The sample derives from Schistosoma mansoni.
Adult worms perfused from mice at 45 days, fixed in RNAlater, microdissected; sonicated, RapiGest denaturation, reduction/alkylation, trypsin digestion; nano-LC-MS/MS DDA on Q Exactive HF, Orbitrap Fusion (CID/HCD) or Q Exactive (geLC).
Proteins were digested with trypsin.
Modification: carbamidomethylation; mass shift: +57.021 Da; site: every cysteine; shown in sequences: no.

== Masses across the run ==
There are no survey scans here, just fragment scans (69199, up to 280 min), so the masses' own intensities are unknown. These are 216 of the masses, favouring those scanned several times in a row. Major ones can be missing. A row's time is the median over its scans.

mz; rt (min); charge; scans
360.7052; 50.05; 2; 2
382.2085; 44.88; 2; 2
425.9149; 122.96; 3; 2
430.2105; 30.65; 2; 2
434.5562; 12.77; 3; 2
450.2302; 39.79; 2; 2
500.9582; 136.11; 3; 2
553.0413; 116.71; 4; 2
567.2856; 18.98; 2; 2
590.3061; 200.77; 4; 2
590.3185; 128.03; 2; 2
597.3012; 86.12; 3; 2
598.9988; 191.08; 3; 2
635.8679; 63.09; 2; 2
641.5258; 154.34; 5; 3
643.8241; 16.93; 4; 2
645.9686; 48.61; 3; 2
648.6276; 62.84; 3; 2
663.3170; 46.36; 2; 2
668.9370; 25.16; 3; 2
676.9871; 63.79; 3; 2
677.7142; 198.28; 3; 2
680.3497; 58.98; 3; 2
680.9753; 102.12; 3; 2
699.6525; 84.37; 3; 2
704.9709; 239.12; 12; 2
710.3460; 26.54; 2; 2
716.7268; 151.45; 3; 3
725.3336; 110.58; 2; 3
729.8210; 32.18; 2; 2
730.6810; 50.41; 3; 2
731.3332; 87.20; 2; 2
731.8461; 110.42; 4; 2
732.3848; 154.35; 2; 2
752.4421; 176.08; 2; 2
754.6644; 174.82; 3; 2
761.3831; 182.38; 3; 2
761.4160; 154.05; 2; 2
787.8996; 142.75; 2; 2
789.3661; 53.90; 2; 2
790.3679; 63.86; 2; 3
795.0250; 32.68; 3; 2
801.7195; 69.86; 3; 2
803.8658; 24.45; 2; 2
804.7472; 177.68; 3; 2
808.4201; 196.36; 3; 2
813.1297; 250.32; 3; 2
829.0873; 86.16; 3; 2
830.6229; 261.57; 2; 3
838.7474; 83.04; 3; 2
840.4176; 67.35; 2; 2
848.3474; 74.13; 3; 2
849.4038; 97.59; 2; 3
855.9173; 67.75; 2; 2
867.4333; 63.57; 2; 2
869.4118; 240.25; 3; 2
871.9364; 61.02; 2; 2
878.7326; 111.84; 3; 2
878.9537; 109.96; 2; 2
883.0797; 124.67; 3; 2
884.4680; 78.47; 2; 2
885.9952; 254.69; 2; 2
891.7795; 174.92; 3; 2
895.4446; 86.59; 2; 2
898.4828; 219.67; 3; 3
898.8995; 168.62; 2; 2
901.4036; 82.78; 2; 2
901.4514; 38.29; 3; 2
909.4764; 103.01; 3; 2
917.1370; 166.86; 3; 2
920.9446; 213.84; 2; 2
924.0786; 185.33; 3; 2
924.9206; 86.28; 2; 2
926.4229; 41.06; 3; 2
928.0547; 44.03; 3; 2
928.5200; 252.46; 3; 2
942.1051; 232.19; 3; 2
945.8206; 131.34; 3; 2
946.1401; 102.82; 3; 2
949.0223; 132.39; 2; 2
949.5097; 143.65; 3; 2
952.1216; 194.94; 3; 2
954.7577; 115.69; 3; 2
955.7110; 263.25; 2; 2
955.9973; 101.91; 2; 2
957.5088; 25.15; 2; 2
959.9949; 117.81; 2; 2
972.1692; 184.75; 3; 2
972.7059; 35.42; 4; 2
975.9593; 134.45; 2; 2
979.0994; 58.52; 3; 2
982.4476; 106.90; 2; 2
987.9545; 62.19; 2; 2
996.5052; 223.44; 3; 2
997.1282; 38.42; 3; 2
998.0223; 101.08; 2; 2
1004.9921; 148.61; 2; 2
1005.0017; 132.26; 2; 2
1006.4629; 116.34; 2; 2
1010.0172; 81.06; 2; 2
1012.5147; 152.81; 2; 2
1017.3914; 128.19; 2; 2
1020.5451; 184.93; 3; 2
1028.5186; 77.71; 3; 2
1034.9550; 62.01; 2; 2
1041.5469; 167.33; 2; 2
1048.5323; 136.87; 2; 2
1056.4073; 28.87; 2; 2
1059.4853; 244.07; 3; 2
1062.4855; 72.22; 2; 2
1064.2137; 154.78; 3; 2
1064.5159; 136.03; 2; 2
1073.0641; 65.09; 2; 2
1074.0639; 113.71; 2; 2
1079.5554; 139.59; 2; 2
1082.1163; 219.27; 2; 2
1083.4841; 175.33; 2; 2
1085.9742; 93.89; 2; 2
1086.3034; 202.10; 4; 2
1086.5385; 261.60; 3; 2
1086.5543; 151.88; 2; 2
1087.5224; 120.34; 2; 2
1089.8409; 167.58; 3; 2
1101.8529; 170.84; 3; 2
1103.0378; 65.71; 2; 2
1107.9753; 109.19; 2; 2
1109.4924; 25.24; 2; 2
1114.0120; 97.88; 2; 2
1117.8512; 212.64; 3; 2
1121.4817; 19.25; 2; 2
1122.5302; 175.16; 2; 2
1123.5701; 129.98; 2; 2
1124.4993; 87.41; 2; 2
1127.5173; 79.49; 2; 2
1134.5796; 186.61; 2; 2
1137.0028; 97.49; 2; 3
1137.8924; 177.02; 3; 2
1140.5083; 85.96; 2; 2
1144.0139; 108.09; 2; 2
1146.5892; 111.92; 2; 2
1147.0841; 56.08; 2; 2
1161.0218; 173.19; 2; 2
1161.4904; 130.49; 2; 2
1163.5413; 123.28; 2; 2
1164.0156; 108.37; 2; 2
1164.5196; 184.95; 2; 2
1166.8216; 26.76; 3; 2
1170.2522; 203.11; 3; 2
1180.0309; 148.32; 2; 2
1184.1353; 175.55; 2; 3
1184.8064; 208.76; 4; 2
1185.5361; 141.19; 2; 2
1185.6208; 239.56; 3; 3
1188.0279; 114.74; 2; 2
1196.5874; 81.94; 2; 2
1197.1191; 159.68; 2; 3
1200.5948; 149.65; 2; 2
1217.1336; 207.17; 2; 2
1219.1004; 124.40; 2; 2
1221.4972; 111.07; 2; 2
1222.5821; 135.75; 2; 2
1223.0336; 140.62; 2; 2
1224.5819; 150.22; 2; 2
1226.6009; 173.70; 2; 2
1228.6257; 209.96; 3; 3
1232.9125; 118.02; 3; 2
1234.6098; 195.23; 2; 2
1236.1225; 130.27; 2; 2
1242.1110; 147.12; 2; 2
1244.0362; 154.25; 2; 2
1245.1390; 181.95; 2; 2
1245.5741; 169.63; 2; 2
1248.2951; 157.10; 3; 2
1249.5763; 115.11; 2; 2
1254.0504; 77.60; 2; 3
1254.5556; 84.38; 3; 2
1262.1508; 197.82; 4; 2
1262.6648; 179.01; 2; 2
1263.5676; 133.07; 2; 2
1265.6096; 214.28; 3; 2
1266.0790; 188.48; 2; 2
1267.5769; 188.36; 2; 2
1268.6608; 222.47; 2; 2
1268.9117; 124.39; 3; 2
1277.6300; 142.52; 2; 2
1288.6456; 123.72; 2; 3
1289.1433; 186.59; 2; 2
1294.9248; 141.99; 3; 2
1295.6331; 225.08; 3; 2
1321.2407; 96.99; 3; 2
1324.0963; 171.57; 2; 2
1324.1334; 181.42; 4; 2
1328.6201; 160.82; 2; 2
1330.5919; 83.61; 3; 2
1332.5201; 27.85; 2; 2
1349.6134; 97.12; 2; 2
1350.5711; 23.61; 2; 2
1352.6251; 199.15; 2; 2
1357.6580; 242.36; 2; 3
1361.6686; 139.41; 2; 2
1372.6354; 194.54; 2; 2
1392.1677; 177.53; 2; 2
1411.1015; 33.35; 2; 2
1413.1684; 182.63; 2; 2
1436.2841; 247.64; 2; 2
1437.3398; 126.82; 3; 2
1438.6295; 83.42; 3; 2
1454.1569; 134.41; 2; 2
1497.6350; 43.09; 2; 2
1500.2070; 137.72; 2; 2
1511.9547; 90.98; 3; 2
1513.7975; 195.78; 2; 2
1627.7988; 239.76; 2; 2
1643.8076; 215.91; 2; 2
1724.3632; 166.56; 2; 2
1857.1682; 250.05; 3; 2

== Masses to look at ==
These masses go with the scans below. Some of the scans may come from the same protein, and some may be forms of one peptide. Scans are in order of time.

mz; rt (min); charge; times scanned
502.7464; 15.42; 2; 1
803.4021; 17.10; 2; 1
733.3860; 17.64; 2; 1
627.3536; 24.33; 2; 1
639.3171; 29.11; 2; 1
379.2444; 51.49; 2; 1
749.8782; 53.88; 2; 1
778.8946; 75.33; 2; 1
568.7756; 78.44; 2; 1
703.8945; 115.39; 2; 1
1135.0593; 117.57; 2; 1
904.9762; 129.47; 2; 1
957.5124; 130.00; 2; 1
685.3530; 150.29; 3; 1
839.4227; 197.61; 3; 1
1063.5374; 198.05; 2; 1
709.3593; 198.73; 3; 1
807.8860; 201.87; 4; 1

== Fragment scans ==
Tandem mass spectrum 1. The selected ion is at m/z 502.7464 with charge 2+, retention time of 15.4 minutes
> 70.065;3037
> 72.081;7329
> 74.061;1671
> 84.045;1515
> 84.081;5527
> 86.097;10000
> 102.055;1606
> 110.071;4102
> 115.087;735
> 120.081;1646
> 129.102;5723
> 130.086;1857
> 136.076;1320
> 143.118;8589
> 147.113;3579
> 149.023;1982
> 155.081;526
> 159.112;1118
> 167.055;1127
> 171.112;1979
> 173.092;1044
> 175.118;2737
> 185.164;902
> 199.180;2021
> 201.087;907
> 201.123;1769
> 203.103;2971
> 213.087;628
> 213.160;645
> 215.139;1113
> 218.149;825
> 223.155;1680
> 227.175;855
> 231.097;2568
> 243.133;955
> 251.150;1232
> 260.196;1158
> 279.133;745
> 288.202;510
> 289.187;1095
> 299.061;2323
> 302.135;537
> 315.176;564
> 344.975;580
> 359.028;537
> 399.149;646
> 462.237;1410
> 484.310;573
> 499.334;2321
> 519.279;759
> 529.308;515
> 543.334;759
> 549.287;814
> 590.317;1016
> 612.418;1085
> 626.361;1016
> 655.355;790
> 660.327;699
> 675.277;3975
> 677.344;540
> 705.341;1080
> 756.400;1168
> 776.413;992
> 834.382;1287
Potential peptides:
#1 AVEDATEAAK [99%]
Source protein: Tropomyosin-1 (A0A5K4F9N2)
Assignments:
72.081 → Imm-V
74.061 → Imm-T
84.045 → Imm-E-H2O
84.081 → Imm-K-NH3
102.055 → Imm-E
129.102 → y1-H2O
130.086 → y1-NH3
143.118 → a2
147.113 → y1
171.112 → b2
201.123 → y2-NH3
218.149 → y2
289.187 → y3
302.135 → int ATE
519.279 → y5
590.317 → y6
705.341 → y7
834.382 → y8

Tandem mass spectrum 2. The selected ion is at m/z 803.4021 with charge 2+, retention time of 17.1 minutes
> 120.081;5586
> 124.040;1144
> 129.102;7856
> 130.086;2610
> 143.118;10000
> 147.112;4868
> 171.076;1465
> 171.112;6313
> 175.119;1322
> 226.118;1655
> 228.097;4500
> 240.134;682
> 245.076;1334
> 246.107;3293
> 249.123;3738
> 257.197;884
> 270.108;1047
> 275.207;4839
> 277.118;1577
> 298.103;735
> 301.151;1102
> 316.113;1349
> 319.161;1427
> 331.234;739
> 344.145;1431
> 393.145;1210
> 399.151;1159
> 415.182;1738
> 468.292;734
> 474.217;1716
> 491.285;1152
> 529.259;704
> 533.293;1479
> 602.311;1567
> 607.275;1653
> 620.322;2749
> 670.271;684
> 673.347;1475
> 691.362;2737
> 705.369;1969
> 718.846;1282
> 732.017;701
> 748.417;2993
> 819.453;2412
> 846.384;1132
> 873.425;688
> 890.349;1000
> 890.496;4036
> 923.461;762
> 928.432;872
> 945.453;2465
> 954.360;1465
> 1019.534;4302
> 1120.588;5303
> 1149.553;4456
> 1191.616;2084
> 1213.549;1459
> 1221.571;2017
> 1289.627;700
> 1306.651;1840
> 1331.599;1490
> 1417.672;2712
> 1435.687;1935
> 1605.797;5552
Relative to scan 1, the neutral mass is about 601.31 Da heavier. Shared peaks include scan 1's b2 and y1. Shifted by that mass: scan 1's y2 to 819.453 (y7 here), y3 to 890.496 (y8 here), y5 to 1120.588 (y10 here), y6 to 1191.616 (y11 here), y7 to 1306.651 (y12 here).
Potential peptides:
#1 AVEDATEAAKETDKK [99%]
Source protein: Tropomyosin-1 (A0A5K4F9N2)
Assignments:
129.102 → y1-H2O
130.086 → y1-NH3
143.118 → a2
147.112 → y1
171.112 → b2
245.076 → int ED
257.197 → y2-H2O
275.207 → y2
298.103 → int EDA-H2O
316.113 → int EDA
344.145 → int VED
415.182 → b4
474.217 → int KETD
491.285 → y4
602.311 → y5-H2O
620.322 → y5
748.417 → y6
819.453 → y7
890.496 → y8
1019.534 → y9
1120.588 → y10
1191.616 → y11
1289.627 → y12-NH3
1306.651 → y12
1331.599 → b13
1417.672 → y13-H2O
1435.687 → y13
1605.797 → p
Likely also present: STGM[Oxidation]PEDM[Oxidation]QEHAIK, 2+, precursor 803.35. Ions: b3 246.107, y3 331.234, b4 393.145, y4 468.292, y10 1213.549

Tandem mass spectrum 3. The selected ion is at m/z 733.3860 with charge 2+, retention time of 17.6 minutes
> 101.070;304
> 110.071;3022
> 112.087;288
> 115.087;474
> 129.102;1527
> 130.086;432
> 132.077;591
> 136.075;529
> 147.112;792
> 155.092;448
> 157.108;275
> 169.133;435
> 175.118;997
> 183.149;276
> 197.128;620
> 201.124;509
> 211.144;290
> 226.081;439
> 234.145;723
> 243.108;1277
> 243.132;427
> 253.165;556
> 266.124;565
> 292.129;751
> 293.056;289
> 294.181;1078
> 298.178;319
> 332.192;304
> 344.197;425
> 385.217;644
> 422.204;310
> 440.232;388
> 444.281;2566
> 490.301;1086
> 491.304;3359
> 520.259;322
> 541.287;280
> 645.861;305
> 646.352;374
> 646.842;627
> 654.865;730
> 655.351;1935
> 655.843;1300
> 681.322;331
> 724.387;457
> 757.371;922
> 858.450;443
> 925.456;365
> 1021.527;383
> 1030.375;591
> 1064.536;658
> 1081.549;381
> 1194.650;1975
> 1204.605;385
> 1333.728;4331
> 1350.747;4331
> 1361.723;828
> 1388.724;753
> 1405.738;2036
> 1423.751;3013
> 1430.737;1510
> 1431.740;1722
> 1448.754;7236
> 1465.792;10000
Potential peptides:
#1 DLRPARPYGHGAR [90%]
Source protein: F-ATPase gamma subunit (G4LVB6)
Assignments:
110.071 → Imm-H
112.087 → Imm-R-NH3
136.075 → Imm-Y
157.108 → y1-H2O
175.118 → y1
201.124 → a2
266.124 → int HGA
385.217 → b3
440.232 → y4
541.287 → y10^2
724.387 → p-H2O^2
757.371 → y7
1064.536 → y10-NH3
1081.549 → y10
1333.728 → y12-NH3
1350.747 → y12

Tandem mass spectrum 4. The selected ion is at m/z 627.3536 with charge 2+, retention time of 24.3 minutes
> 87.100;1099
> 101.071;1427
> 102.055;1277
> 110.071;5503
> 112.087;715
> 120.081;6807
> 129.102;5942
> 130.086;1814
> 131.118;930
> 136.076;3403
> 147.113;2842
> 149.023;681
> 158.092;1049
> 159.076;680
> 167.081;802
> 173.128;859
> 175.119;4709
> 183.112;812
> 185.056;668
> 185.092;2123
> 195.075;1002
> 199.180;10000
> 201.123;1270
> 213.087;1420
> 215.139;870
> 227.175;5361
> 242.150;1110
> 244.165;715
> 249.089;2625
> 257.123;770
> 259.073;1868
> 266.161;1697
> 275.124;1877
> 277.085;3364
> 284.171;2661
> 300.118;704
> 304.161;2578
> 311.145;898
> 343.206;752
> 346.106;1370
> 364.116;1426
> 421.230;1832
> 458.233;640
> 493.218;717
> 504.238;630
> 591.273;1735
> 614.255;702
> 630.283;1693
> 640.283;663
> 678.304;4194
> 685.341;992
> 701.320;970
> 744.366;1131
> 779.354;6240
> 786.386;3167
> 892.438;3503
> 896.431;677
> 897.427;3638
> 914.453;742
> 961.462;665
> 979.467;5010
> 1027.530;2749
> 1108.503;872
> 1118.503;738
Potential peptides:
#1 LLIQHQNIM[Oxidation]K [90%]
Source protein: Cilia- and flagella-associated protein 43 (A0A3Q0KL58)
Assignments:
101.071 → Imm-Q
110.071 → Imm-H
129.102 → y1-H2O
130.086 → y1-NH3
147.113 → y1
199.180 → a2
227.175 → b2
786.386 → y6
897.427 → y7-NH3
914.453 → y7
1027.530 → y8

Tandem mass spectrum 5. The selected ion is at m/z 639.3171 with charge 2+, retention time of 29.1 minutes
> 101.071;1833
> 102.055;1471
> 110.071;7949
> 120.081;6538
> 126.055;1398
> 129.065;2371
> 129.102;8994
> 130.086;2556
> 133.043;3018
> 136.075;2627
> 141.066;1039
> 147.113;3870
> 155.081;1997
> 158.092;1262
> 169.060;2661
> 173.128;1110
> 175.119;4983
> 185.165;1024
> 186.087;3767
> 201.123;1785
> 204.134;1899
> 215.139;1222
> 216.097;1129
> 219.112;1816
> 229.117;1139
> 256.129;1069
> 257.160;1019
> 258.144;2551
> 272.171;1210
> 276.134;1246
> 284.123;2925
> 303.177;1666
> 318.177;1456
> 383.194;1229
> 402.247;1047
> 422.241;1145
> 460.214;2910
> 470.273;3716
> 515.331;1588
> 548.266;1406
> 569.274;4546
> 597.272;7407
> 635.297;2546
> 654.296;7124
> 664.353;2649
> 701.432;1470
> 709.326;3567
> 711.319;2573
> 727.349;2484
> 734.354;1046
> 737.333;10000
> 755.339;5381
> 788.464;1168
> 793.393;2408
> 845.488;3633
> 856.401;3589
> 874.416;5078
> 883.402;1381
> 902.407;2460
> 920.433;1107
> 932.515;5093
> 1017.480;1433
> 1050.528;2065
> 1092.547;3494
Potential peptides:
#1 GQCSGSSVLVQR [99%]
Source protein: Family C2 unassigned peptidase (C02 family) (A0A3Q0KBN6)
Assignments:
101.071 → Imm-Q
133.043 → Imm-C(cam)
158.092 → a2
169.060 → b2-NH3
175.119 → y1
186.087 → b2
303.177 → y2
402.247 → y3
515.331 → y4
701.432 → y6
788.464 → y7
845.488 → y8
932.515 → y9
1092.547 → y10
Likely also present: RDSTHGTFPGEVSTENGK, 3+, precursor 640.30. Ions: y1 147.113, y2 204.134, y3 318.177, b4 460.214, y5 548.266, b5 597.272, y6 635.297, b6 654.296, b7 755.339, b8 902.407, y9 920.433, y10 1017.480

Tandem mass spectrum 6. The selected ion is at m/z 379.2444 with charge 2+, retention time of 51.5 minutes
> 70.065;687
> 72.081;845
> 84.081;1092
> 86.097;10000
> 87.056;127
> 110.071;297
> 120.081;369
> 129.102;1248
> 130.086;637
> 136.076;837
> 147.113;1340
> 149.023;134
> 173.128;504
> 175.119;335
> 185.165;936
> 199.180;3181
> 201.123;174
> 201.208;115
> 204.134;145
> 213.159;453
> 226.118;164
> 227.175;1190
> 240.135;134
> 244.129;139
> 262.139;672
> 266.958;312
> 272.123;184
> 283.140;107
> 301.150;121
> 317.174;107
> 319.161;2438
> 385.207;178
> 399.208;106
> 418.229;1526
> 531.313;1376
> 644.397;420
Potential peptides:
#1 LLLVGDK [99%]
Source protein: F-ATPase gamma subunit (G4LVB6)
Assignments:
72.081 → Imm-V
84.081 → Imm-K-NH3
86.097 → Imm-L/I
129.102 → y1-H2O
130.086 → y1-NH3
147.113 → y1
185.165 → int LV-CO
199.180 → a2
213.159 → int LV
227.175 → b2
244.129 → y2-H2O
262.139 → y2
272.123 → int VGD
301.150 → y3-H2O
319.161 → y3
385.207 → int LVGD
418.229 → y4
531.313 → y5
644.397 → y6

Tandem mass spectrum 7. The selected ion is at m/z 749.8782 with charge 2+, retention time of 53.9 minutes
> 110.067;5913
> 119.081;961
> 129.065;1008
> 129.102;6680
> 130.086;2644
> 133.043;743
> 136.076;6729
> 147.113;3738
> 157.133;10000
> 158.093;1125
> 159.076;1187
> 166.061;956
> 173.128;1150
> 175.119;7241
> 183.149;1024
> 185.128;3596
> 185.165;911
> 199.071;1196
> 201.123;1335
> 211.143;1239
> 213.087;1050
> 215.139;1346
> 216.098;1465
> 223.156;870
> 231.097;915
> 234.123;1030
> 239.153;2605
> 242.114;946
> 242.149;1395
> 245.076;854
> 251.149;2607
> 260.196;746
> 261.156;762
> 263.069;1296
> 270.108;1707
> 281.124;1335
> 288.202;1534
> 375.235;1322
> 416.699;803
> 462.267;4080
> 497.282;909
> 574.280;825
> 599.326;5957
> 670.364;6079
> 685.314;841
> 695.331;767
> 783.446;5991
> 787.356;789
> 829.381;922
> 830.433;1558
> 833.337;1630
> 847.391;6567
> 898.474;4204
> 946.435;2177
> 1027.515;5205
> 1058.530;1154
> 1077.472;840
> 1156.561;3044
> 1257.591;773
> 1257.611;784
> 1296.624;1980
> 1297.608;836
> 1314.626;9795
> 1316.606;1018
Potential peptides:
#1 AIGTEEDLAHSSIR [99%]
Source protein: cysteine desulfurase (G4LZ70)
Assignments:
157.133 → a2
158.093 → y1-NH3
159.076 → int GT
173.128 → int SI-CO
175.119 → y1
185.128 → b2
201.123 → int SI
213.087 → int TE-H2O
231.097 → int TE
242.149 → b3
245.076 → int ED
288.202 → y2
375.235 → y3
462.267 → y4
599.326 → y5
670.364 → y6
783.446 → y7
898.474 → y8
1027.515 → y9
1156.561 → y10
1257.611 → y11
1296.624 → y12-H2O
1297.608 → y12-NH3
1314.626 → y12

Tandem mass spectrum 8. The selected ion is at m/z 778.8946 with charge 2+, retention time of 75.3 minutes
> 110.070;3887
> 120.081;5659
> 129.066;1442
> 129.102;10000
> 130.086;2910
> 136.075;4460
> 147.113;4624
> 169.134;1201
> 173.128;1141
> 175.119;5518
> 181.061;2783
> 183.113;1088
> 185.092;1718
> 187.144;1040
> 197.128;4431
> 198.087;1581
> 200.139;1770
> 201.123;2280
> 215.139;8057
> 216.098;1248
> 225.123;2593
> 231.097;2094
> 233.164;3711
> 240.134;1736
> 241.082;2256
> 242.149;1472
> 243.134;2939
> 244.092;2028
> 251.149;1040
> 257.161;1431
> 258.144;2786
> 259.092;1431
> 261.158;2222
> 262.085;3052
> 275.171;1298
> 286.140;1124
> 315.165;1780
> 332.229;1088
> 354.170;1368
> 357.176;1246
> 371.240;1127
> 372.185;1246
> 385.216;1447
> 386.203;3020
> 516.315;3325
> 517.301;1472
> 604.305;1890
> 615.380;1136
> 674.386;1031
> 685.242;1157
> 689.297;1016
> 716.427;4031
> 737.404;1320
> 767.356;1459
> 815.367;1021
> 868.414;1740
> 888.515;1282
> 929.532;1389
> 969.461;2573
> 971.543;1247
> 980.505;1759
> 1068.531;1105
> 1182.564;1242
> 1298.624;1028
Potential peptides:
#1 NM[Oxidation]FLM[Oxidation]TINEVGKK [90%]
Source protein: F-ATPase gamma subunit (G4LVB6)
Assignments:
120.081 → Imm-F
129.102 → y1-H2O
130.086 → y1-NH3
147.113 → y1
198.087 → b2-CH4SO
262.085 → b2
332.229 → y3
674.386 → y6
888.515 → y8
Likely also present: FLTEVTTYSQQNK, 2+, precursor 779.89. Ions: b2 261.158, y5 604.305, y7 868.414, y8 969.461, y9 1068.531, b11 1298.624

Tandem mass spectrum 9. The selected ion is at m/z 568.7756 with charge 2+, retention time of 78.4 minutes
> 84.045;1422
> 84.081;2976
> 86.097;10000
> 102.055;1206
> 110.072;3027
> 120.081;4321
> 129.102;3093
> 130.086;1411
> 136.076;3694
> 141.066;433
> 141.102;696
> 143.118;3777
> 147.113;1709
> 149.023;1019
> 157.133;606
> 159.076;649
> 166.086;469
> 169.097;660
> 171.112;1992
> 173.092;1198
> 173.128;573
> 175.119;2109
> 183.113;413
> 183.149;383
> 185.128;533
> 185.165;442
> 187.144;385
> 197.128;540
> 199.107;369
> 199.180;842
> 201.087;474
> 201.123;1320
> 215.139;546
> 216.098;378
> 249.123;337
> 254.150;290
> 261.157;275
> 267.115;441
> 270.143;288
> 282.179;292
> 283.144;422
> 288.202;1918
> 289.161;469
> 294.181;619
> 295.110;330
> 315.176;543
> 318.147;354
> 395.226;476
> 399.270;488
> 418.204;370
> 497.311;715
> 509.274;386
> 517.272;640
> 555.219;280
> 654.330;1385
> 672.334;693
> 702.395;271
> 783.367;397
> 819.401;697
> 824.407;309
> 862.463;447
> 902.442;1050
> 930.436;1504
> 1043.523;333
Potential peptides:
#1 AVM[Oxidation]FYNTFK [99%]
Source protein: F-ATPase gamma subunit (G4LVB6)
Assignments:
84.081 → Imm-K-NH3
120.081 → Imm-F
129.102 → y1-H2O
130.086 → y1-NH3
136.076 → Imm-Y
143.118 → a2
147.113 → y1
171.112 → b2
254.150 → b3-CH4SO
294.181 → y2
318.147 → b3
395.226 → y3
509.274 → y4
672.334 → y5
819.401 → y6
902.442 → y7-CH4SO

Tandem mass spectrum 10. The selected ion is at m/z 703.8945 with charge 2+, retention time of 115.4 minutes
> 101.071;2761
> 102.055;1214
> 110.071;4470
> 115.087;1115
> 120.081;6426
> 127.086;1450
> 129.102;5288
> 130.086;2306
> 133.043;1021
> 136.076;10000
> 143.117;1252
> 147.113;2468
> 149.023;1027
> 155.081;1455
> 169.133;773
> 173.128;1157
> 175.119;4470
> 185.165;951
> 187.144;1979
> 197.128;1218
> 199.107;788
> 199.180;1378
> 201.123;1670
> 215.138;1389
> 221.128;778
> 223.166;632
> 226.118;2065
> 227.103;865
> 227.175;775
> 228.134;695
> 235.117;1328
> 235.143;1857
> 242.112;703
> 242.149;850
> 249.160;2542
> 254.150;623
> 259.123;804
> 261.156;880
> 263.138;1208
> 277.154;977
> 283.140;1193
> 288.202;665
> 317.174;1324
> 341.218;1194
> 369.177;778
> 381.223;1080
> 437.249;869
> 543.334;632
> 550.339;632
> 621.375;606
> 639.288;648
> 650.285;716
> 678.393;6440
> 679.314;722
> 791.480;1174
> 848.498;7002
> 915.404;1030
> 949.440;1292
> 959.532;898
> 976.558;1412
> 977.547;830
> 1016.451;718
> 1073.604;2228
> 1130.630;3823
Potential peptides:
#1 IYGPQGIGALYVR [99%]
Source protein: cysteine desulfurase (G4LZ70)
Assignments:
101.071 → Imm-Q
136.076 → Imm-Y
175.119 → y1
228.134 → int GIG
242.149 → int IGA
249.160 → a2
277.154 → b2
283.140 → int GPQ
437.249 → y3
550.339 → y4
621.375 → y5
678.393 → y6
791.480 → y7
848.498 → y8
959.532 → y9-NH3
976.558 → y9
1073.604 → y10
1130.630 → y11

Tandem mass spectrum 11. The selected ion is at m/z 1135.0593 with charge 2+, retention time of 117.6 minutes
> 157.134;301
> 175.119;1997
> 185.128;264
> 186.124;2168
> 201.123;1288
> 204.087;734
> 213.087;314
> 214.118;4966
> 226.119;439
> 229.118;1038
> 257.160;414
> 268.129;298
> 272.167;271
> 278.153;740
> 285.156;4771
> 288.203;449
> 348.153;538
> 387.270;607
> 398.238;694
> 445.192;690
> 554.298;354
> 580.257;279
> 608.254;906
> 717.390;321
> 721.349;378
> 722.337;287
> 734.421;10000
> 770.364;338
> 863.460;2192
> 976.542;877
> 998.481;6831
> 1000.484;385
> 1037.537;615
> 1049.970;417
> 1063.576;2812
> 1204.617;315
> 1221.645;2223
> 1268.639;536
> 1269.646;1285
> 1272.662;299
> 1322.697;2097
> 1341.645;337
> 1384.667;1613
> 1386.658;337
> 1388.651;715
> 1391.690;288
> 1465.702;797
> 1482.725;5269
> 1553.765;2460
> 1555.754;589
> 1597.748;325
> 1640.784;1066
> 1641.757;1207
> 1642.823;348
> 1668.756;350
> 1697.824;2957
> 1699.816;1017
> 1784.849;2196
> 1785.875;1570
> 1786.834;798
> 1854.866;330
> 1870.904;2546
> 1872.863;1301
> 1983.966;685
Potential peptides:
#1 NVALSSGSACTSASLEPSYVLR [99%]
Source protein: cysteine desulfurase (G4LZ70)
Assignments:
157.134 → int AL-CO
175.119 → y1
185.128 → int AL
186.124 → a2
201.123 → int LS
214.118 → b2
257.160 → a3
268.129 → b3-NH3
285.156 → b3
288.203 → y2
348.153 → int PSY
387.270 → y3
398.238 → b4
554.298 → b6-H2O
717.390 → y6-NH3
734.421 → y6
770.364 → b9-NH3
863.460 → y7
976.542 → y8
1063.576 → y9
1204.617 → y11-NH3
1221.645 → y11
1322.697 → y12
1388.651 → b15-H2O
1465.702 → y13-NH3
1482.725 → y13
1553.765 → y14
1640.784 → y15
1697.824 → y16
1784.849 → y17
1854.866 → y18-NH3

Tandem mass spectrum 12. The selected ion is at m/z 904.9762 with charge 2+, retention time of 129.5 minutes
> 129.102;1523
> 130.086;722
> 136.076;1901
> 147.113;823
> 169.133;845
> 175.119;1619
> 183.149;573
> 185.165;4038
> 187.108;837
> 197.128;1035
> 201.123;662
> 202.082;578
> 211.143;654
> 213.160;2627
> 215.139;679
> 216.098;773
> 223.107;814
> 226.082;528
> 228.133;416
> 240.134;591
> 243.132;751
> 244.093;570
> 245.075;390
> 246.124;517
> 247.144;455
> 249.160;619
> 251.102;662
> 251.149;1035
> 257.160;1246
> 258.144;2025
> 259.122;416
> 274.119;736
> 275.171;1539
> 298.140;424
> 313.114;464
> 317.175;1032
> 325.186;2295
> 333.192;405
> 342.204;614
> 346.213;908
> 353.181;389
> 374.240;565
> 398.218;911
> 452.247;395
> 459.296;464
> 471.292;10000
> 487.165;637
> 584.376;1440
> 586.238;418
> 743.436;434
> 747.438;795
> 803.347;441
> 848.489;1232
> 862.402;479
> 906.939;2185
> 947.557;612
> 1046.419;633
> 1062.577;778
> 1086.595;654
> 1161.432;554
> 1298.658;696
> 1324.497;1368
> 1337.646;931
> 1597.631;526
Potential peptides:
#1 VLENSGFDVTYLPVQK [99%]
Source protein: cysteine desulfurase (G4LZ70)
Assignments:
129.102 → y1-H2O
130.086 → y1-NH3
136.076 → Imm-Y
147.113 → y1
169.133 → int PV-CO
183.149 → int LP-CO
185.165 → a2
197.128 → int PV
201.123 → int VT
202.082 → int NS
211.143 → int LP
213.160 → b2
215.139 → int LE-CO
216.098 → int EN-CO
226.082 → int EN-H2O
228.133 → int VQ
243.132 → int LE
244.093 → int EN
257.160 → y2-H2O
258.144 → y2-NH3
275.171 → y2
325.186 → int PVQ
342.204 → b3
374.240 → y3
471.292 → y4
584.376 → y5
747.438 → y6
848.489 → y7
947.557 → y8
1062.577 → y9

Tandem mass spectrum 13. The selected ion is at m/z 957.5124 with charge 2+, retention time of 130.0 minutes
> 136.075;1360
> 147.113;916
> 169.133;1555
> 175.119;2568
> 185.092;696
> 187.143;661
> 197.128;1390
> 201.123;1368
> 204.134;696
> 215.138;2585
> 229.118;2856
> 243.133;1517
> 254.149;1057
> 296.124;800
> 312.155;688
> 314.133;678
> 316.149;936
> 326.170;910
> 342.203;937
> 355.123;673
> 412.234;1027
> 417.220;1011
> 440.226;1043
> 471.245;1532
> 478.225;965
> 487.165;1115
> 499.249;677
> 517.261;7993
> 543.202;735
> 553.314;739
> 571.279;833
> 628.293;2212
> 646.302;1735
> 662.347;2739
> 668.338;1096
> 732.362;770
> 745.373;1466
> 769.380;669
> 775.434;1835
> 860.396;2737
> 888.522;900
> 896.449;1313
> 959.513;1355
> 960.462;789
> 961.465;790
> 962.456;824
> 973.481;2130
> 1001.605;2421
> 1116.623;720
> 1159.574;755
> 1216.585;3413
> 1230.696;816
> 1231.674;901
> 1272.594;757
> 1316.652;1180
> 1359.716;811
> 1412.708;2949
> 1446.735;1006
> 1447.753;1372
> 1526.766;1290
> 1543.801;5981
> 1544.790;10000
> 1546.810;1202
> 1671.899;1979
Potential peptides:
#1 EIKPSENDLLIAITSDR [99%]
Source protein: F-ATPase gamma subunit (G4LVB6)
Assignments:
175.119 → y1
215.138 → a2
243.133 → b2
296.124 → int PSE-H2O
314.133 → int PSE
342.203 → int DLL
478.225 → y4
543.202 → int PSEND
662.347 → y6
775.434 → y7
888.522 → y8
1001.605 → y9
1116.623 → y10
1359.716 → y12
1446.735 → y13
1526.766 → y14-NH3
1543.801 → y14
1671.899 → y15
Likely also present: LDSSTPVGWIDVEPSEGK, 2+, precursor 958.47. Ions: y1 147.113, y2 204.134, b2 229.118, b3 316.149, y5 517.261, y6 646.302, y7 745.373, y8 860.396, y9 973.481, y11 1216.585, y13 1412.708

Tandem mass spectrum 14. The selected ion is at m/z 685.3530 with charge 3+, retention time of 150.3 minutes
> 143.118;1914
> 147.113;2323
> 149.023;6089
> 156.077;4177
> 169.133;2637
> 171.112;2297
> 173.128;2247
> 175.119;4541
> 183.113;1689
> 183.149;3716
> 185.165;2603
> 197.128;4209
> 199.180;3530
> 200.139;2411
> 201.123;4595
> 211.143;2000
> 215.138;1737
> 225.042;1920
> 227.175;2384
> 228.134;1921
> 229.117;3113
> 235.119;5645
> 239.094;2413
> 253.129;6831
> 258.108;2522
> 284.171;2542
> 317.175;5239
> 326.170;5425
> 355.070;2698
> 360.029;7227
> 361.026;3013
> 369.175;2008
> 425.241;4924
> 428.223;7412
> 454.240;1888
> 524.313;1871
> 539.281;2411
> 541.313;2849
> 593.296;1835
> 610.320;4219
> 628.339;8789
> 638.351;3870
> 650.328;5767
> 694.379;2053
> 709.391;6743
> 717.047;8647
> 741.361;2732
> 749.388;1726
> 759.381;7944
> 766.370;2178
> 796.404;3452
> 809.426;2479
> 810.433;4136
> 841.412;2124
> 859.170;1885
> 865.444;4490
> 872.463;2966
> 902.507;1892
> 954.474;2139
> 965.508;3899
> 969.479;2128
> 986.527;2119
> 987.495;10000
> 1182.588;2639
Potential peptides:
#1 VPIDVNAMNIDLMSISGHK [98%]
Source protein: cysteine desulfurase (G4LZ70)
Assignments:
147.113 → y1
169.133 → a2
197.128 → b2
284.171 → y2
326.170 → int PID
425.241 → b4
428.223 → y4
524.313 → b5
539.281 → int PIDVN
541.313 → y5
610.320 → y6-H2O
628.339 → y6
638.351 → b6
709.391 → b7
741.361 → y7-H2O
759.381 → y7
872.463 → y8
954.474 → b9
969.479 → y9-H2O
987.495 → y9
1182.588 → b11

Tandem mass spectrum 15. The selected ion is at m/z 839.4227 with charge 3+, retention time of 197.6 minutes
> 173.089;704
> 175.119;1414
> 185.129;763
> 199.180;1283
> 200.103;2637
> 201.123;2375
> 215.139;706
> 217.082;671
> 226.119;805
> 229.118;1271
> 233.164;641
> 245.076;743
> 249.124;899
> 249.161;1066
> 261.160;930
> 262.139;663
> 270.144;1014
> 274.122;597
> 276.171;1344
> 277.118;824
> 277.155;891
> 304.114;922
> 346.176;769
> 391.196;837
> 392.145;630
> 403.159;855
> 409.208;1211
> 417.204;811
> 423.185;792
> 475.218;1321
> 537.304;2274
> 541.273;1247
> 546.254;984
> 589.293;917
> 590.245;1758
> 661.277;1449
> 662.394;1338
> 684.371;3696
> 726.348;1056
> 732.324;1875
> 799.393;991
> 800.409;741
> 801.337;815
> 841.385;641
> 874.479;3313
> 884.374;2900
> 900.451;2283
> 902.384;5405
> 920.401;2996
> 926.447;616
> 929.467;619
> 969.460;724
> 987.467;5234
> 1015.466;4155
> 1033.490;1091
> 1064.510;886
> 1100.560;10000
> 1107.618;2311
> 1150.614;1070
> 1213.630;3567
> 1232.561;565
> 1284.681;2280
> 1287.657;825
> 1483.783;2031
Potential peptides:
#1 APTFEDASTIAQAIISTDFKFDK [98%]
Source protein: F-ATPase gamma subunit (G4LVB6)
Assignments:
185.129 → int IA
200.103 → int AQ
201.123 → int IS
215.139 → int TI
217.082 → int TD
245.076 → int ED
249.124 → int TF
262.139 → y2
270.144 → b3
276.171 → int FK
277.118 → int FE
304.114 → int STD
346.176 → int PTF
391.196 → y3-H2O
392.145 → int FED
409.208 → y3
475.218 → int PTFE
537.304 → y4
546.254 → b5
590.245 → int PTFED
661.277 → b6
684.371 → y5
732.324 → b7
799.393 → y6
801.337 → b8-H2O
900.451 → y7
902.384 → b9-H2O
920.401 → b9
969.460 → y8-H2O
987.467 → y8
1015.466 → b10-H2O
1033.490 → b10
1100.560 → y9
1213.630 → y10
1232.561 → b12
1284.681 → y11
1483.783 → y13

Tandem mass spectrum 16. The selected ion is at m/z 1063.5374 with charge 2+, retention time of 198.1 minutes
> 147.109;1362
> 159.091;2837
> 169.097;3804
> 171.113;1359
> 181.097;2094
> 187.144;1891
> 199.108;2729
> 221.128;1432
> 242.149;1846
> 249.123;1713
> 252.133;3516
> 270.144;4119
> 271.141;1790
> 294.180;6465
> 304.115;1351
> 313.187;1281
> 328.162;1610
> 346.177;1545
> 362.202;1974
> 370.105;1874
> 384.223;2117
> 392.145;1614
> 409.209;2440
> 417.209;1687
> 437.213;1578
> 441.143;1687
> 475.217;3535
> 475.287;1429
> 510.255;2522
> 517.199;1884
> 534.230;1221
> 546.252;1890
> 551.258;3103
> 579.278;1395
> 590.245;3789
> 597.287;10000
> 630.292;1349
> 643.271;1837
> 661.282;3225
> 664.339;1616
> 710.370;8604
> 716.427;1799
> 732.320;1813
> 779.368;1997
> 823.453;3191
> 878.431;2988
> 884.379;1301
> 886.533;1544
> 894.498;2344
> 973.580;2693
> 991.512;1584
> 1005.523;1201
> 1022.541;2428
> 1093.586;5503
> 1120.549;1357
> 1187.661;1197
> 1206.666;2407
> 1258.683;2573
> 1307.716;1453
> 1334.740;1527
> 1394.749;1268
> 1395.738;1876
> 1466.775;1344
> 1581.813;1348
Compared with scan 15, this peptide measures about 390.19 Da lighter. Recurring here: scan 15's b3, b5, b6 and b7. Moved by the same mass: that scan's y5 to 294.180 (y2 here), y6 to 409.209 (y3 here), y7 to 510.255 (y4 here), y8 to 597.287 (y5 here), y9 to 710.370 (y6 here).
Potential peptides:
#1 APTFEDASTIAQAIISTDFK [99%]
Source protein: F-ATPase gamma subunit (G4LVB6)
Assignments:
169.097 → b2
171.113 → int PT-CO
181.097 → int PT-H2O
199.108 → int PT
221.128 → int TF-CO
242.149 → a3
249.123 → int TF
252.133 → b3-H2O
270.144 → b3
271.141 → int AQA
294.180 → y2
304.115 → int STD
313.187 → int IAQ
328.162 → int PTF-H2O
346.177 → int PTF
384.223 → int IAQA
392.145 → int FED
409.209 → y3
417.209 → b4
475.217 → int PTFE
510.255 → y4
546.252 → b5
579.278 → y5-H2O
590.245 → int PTFED
597.287 → y5
643.271 → b6-H2O
661.282 → b6
710.370 → y6
732.320 → b7
823.453 → y7
894.498 → y8
1005.523 → y9-NH3
1022.541 → y9
1093.586 → y10
1206.666 → y11
1307.716 → y12
1394.749 → y13

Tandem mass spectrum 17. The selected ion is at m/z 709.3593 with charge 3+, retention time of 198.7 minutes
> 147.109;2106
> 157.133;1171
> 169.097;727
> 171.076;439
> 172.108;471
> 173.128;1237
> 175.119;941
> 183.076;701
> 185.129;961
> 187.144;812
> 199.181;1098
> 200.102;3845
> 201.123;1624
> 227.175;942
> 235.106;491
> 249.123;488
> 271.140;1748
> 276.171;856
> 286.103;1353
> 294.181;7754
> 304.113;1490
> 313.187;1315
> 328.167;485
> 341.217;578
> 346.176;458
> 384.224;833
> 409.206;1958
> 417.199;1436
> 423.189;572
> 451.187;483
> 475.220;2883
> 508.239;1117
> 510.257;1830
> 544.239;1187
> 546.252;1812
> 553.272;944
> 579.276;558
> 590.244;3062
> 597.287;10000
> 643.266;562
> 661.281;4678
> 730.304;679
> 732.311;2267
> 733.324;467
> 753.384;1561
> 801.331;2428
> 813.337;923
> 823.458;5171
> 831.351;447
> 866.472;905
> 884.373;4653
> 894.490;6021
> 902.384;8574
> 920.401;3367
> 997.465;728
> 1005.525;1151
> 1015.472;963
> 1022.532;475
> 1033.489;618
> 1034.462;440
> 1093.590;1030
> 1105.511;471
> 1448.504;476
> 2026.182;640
Same neutral mass as scan 16, in a different charge state. Recurring here: scan 16's y2, y3, y4, y5, y7, y8, y9 and y10.
Potential peptides:
#1 APTFEDASTIAQAIISTDFK [99%]
Source protein: F-ATPase gamma subunit (G4LVB6)
Assignments:
157.133 → int IA-CO
169.097 → b2
172.108 → int AQ-CO
173.128 → int IS-CO
185.129 → int IA
199.181 → int II-CO
200.102 → int AQ
201.123 → int IS
227.175 → int II
249.123 → int TF
271.140 → int AQA
276.171 → y2-H2O
286.103 → int STD-H2O
294.181 → y2
304.113 → int STD
313.187 → int IAQ
328.167 → int PTF-H2O
346.176 → int PTF
384.224 → int IAQA
409.206 → y3
417.199 → int ISTD
475.220 → int PTFE
510.257 → y4
546.252 → b5
579.276 → y5-H2O
590.244 → int PTFED
597.287 → y5
643.266 → b6-H2O
661.281 → b6
732.311 → b7
801.331 → b8-H2O
823.458 → y7
894.490 → y8
902.384 → b9-H2O
920.401 → b9
1005.525 → y9-NH3
1015.472 → b10-H2O
1022.532 → y9
1033.489 → b10
1093.590 → y10

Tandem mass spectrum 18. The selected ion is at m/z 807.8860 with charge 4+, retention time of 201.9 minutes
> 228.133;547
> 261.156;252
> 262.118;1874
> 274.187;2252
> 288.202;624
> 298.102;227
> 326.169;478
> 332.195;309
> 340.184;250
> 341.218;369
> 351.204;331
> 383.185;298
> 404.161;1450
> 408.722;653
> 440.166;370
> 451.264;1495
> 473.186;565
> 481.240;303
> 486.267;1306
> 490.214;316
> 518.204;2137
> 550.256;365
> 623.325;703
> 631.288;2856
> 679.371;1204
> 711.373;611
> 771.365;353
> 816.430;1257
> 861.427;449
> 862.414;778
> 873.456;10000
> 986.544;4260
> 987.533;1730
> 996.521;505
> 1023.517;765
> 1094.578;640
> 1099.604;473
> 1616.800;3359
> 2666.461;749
Potential peptides: no peptide assigned

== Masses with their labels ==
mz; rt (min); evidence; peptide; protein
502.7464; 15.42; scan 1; AVEDATEAAK; Tropomyosin-1 (A0A5K4F9N2)
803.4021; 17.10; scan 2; AVEDATEAAKETDKK; Tropomyosin-1 (A0A5K4F9N2)
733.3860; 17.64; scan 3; DLRPARPYGHGAR; F-ATPase gamma subunit (G4LVB6)
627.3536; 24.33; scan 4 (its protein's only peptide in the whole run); LLIQHQNIM[Oxidation]K; Cilia- and flagella-associated protein 43 (A0A3Q0KL58) (rests on one peptide)
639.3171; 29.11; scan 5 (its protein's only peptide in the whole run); GQCSGSSVLVQR; Family C2 unassigned peptidase (C02 family) (A0A3Q0KBN6) (rests on one peptide)
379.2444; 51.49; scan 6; LLLVGDK; F-ATPase gamma subunit (G4LVB6)
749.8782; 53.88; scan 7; AIGTEEDLAHSSIR; cysteine desulfurase (G4LZ70)
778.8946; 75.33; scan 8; NM[Oxidation]FLM[Oxidation]TINEVGKK; F-ATPase gamma subunit (G4LVB6)
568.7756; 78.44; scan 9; AVM[Oxidation]FYNTFK; F-ATPase gamma subunit (G4LVB6)
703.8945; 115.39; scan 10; IYGPQGIGALYVR; cysteine desulfurase (G4LZ70)
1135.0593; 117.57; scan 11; NVALSSGSACTSASLEPSYVLR; cysteine desulfurase (G4LZ70)
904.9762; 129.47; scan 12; VLENSGFDVTYLPVQK; cysteine desulfurase (G4LZ70)
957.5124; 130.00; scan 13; EIKPSENDLLIAITSDR; F-ATPase gamma subunit (G4LVB6)
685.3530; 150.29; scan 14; VPIDVNAMNIDLMSISGHK; cysteine desulfurase (G4LZ70)
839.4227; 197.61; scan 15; APTFEDASTIAQAIISTDFKFDK; F-ATPase gamma subunit (G4LVB6)
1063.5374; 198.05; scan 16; APTFEDASTIAQAIISTDFK; F-ATPase gamma subunit (G4LVB6)
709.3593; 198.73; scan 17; APTFEDASTIAQAIISTDFK; F-ATPase gamma subunit (G4LVB6)
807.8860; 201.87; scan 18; not assigned; -

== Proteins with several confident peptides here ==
- Scans 1 and 2: 2 peptides of Tropomyosin-1 (A0A5K4F9N2). These scans cover residues 205-219 of its 371 residues.
- Scans 3, 6, 8, 9, 13, 15, 16 and 17: 7 peptides of F-ATPase gamma subunit (G4LVB6). These scans cover residues 55-67, 79-95, 125-131 and 142-186 of its 292 residues.
- Scans 7, 10, 11, 12 and 14: 5 peptides of cysteine desulfurase (G4LZ70). These scans cover residues 152-167, 227-258 and 359-394 of its 444 residues.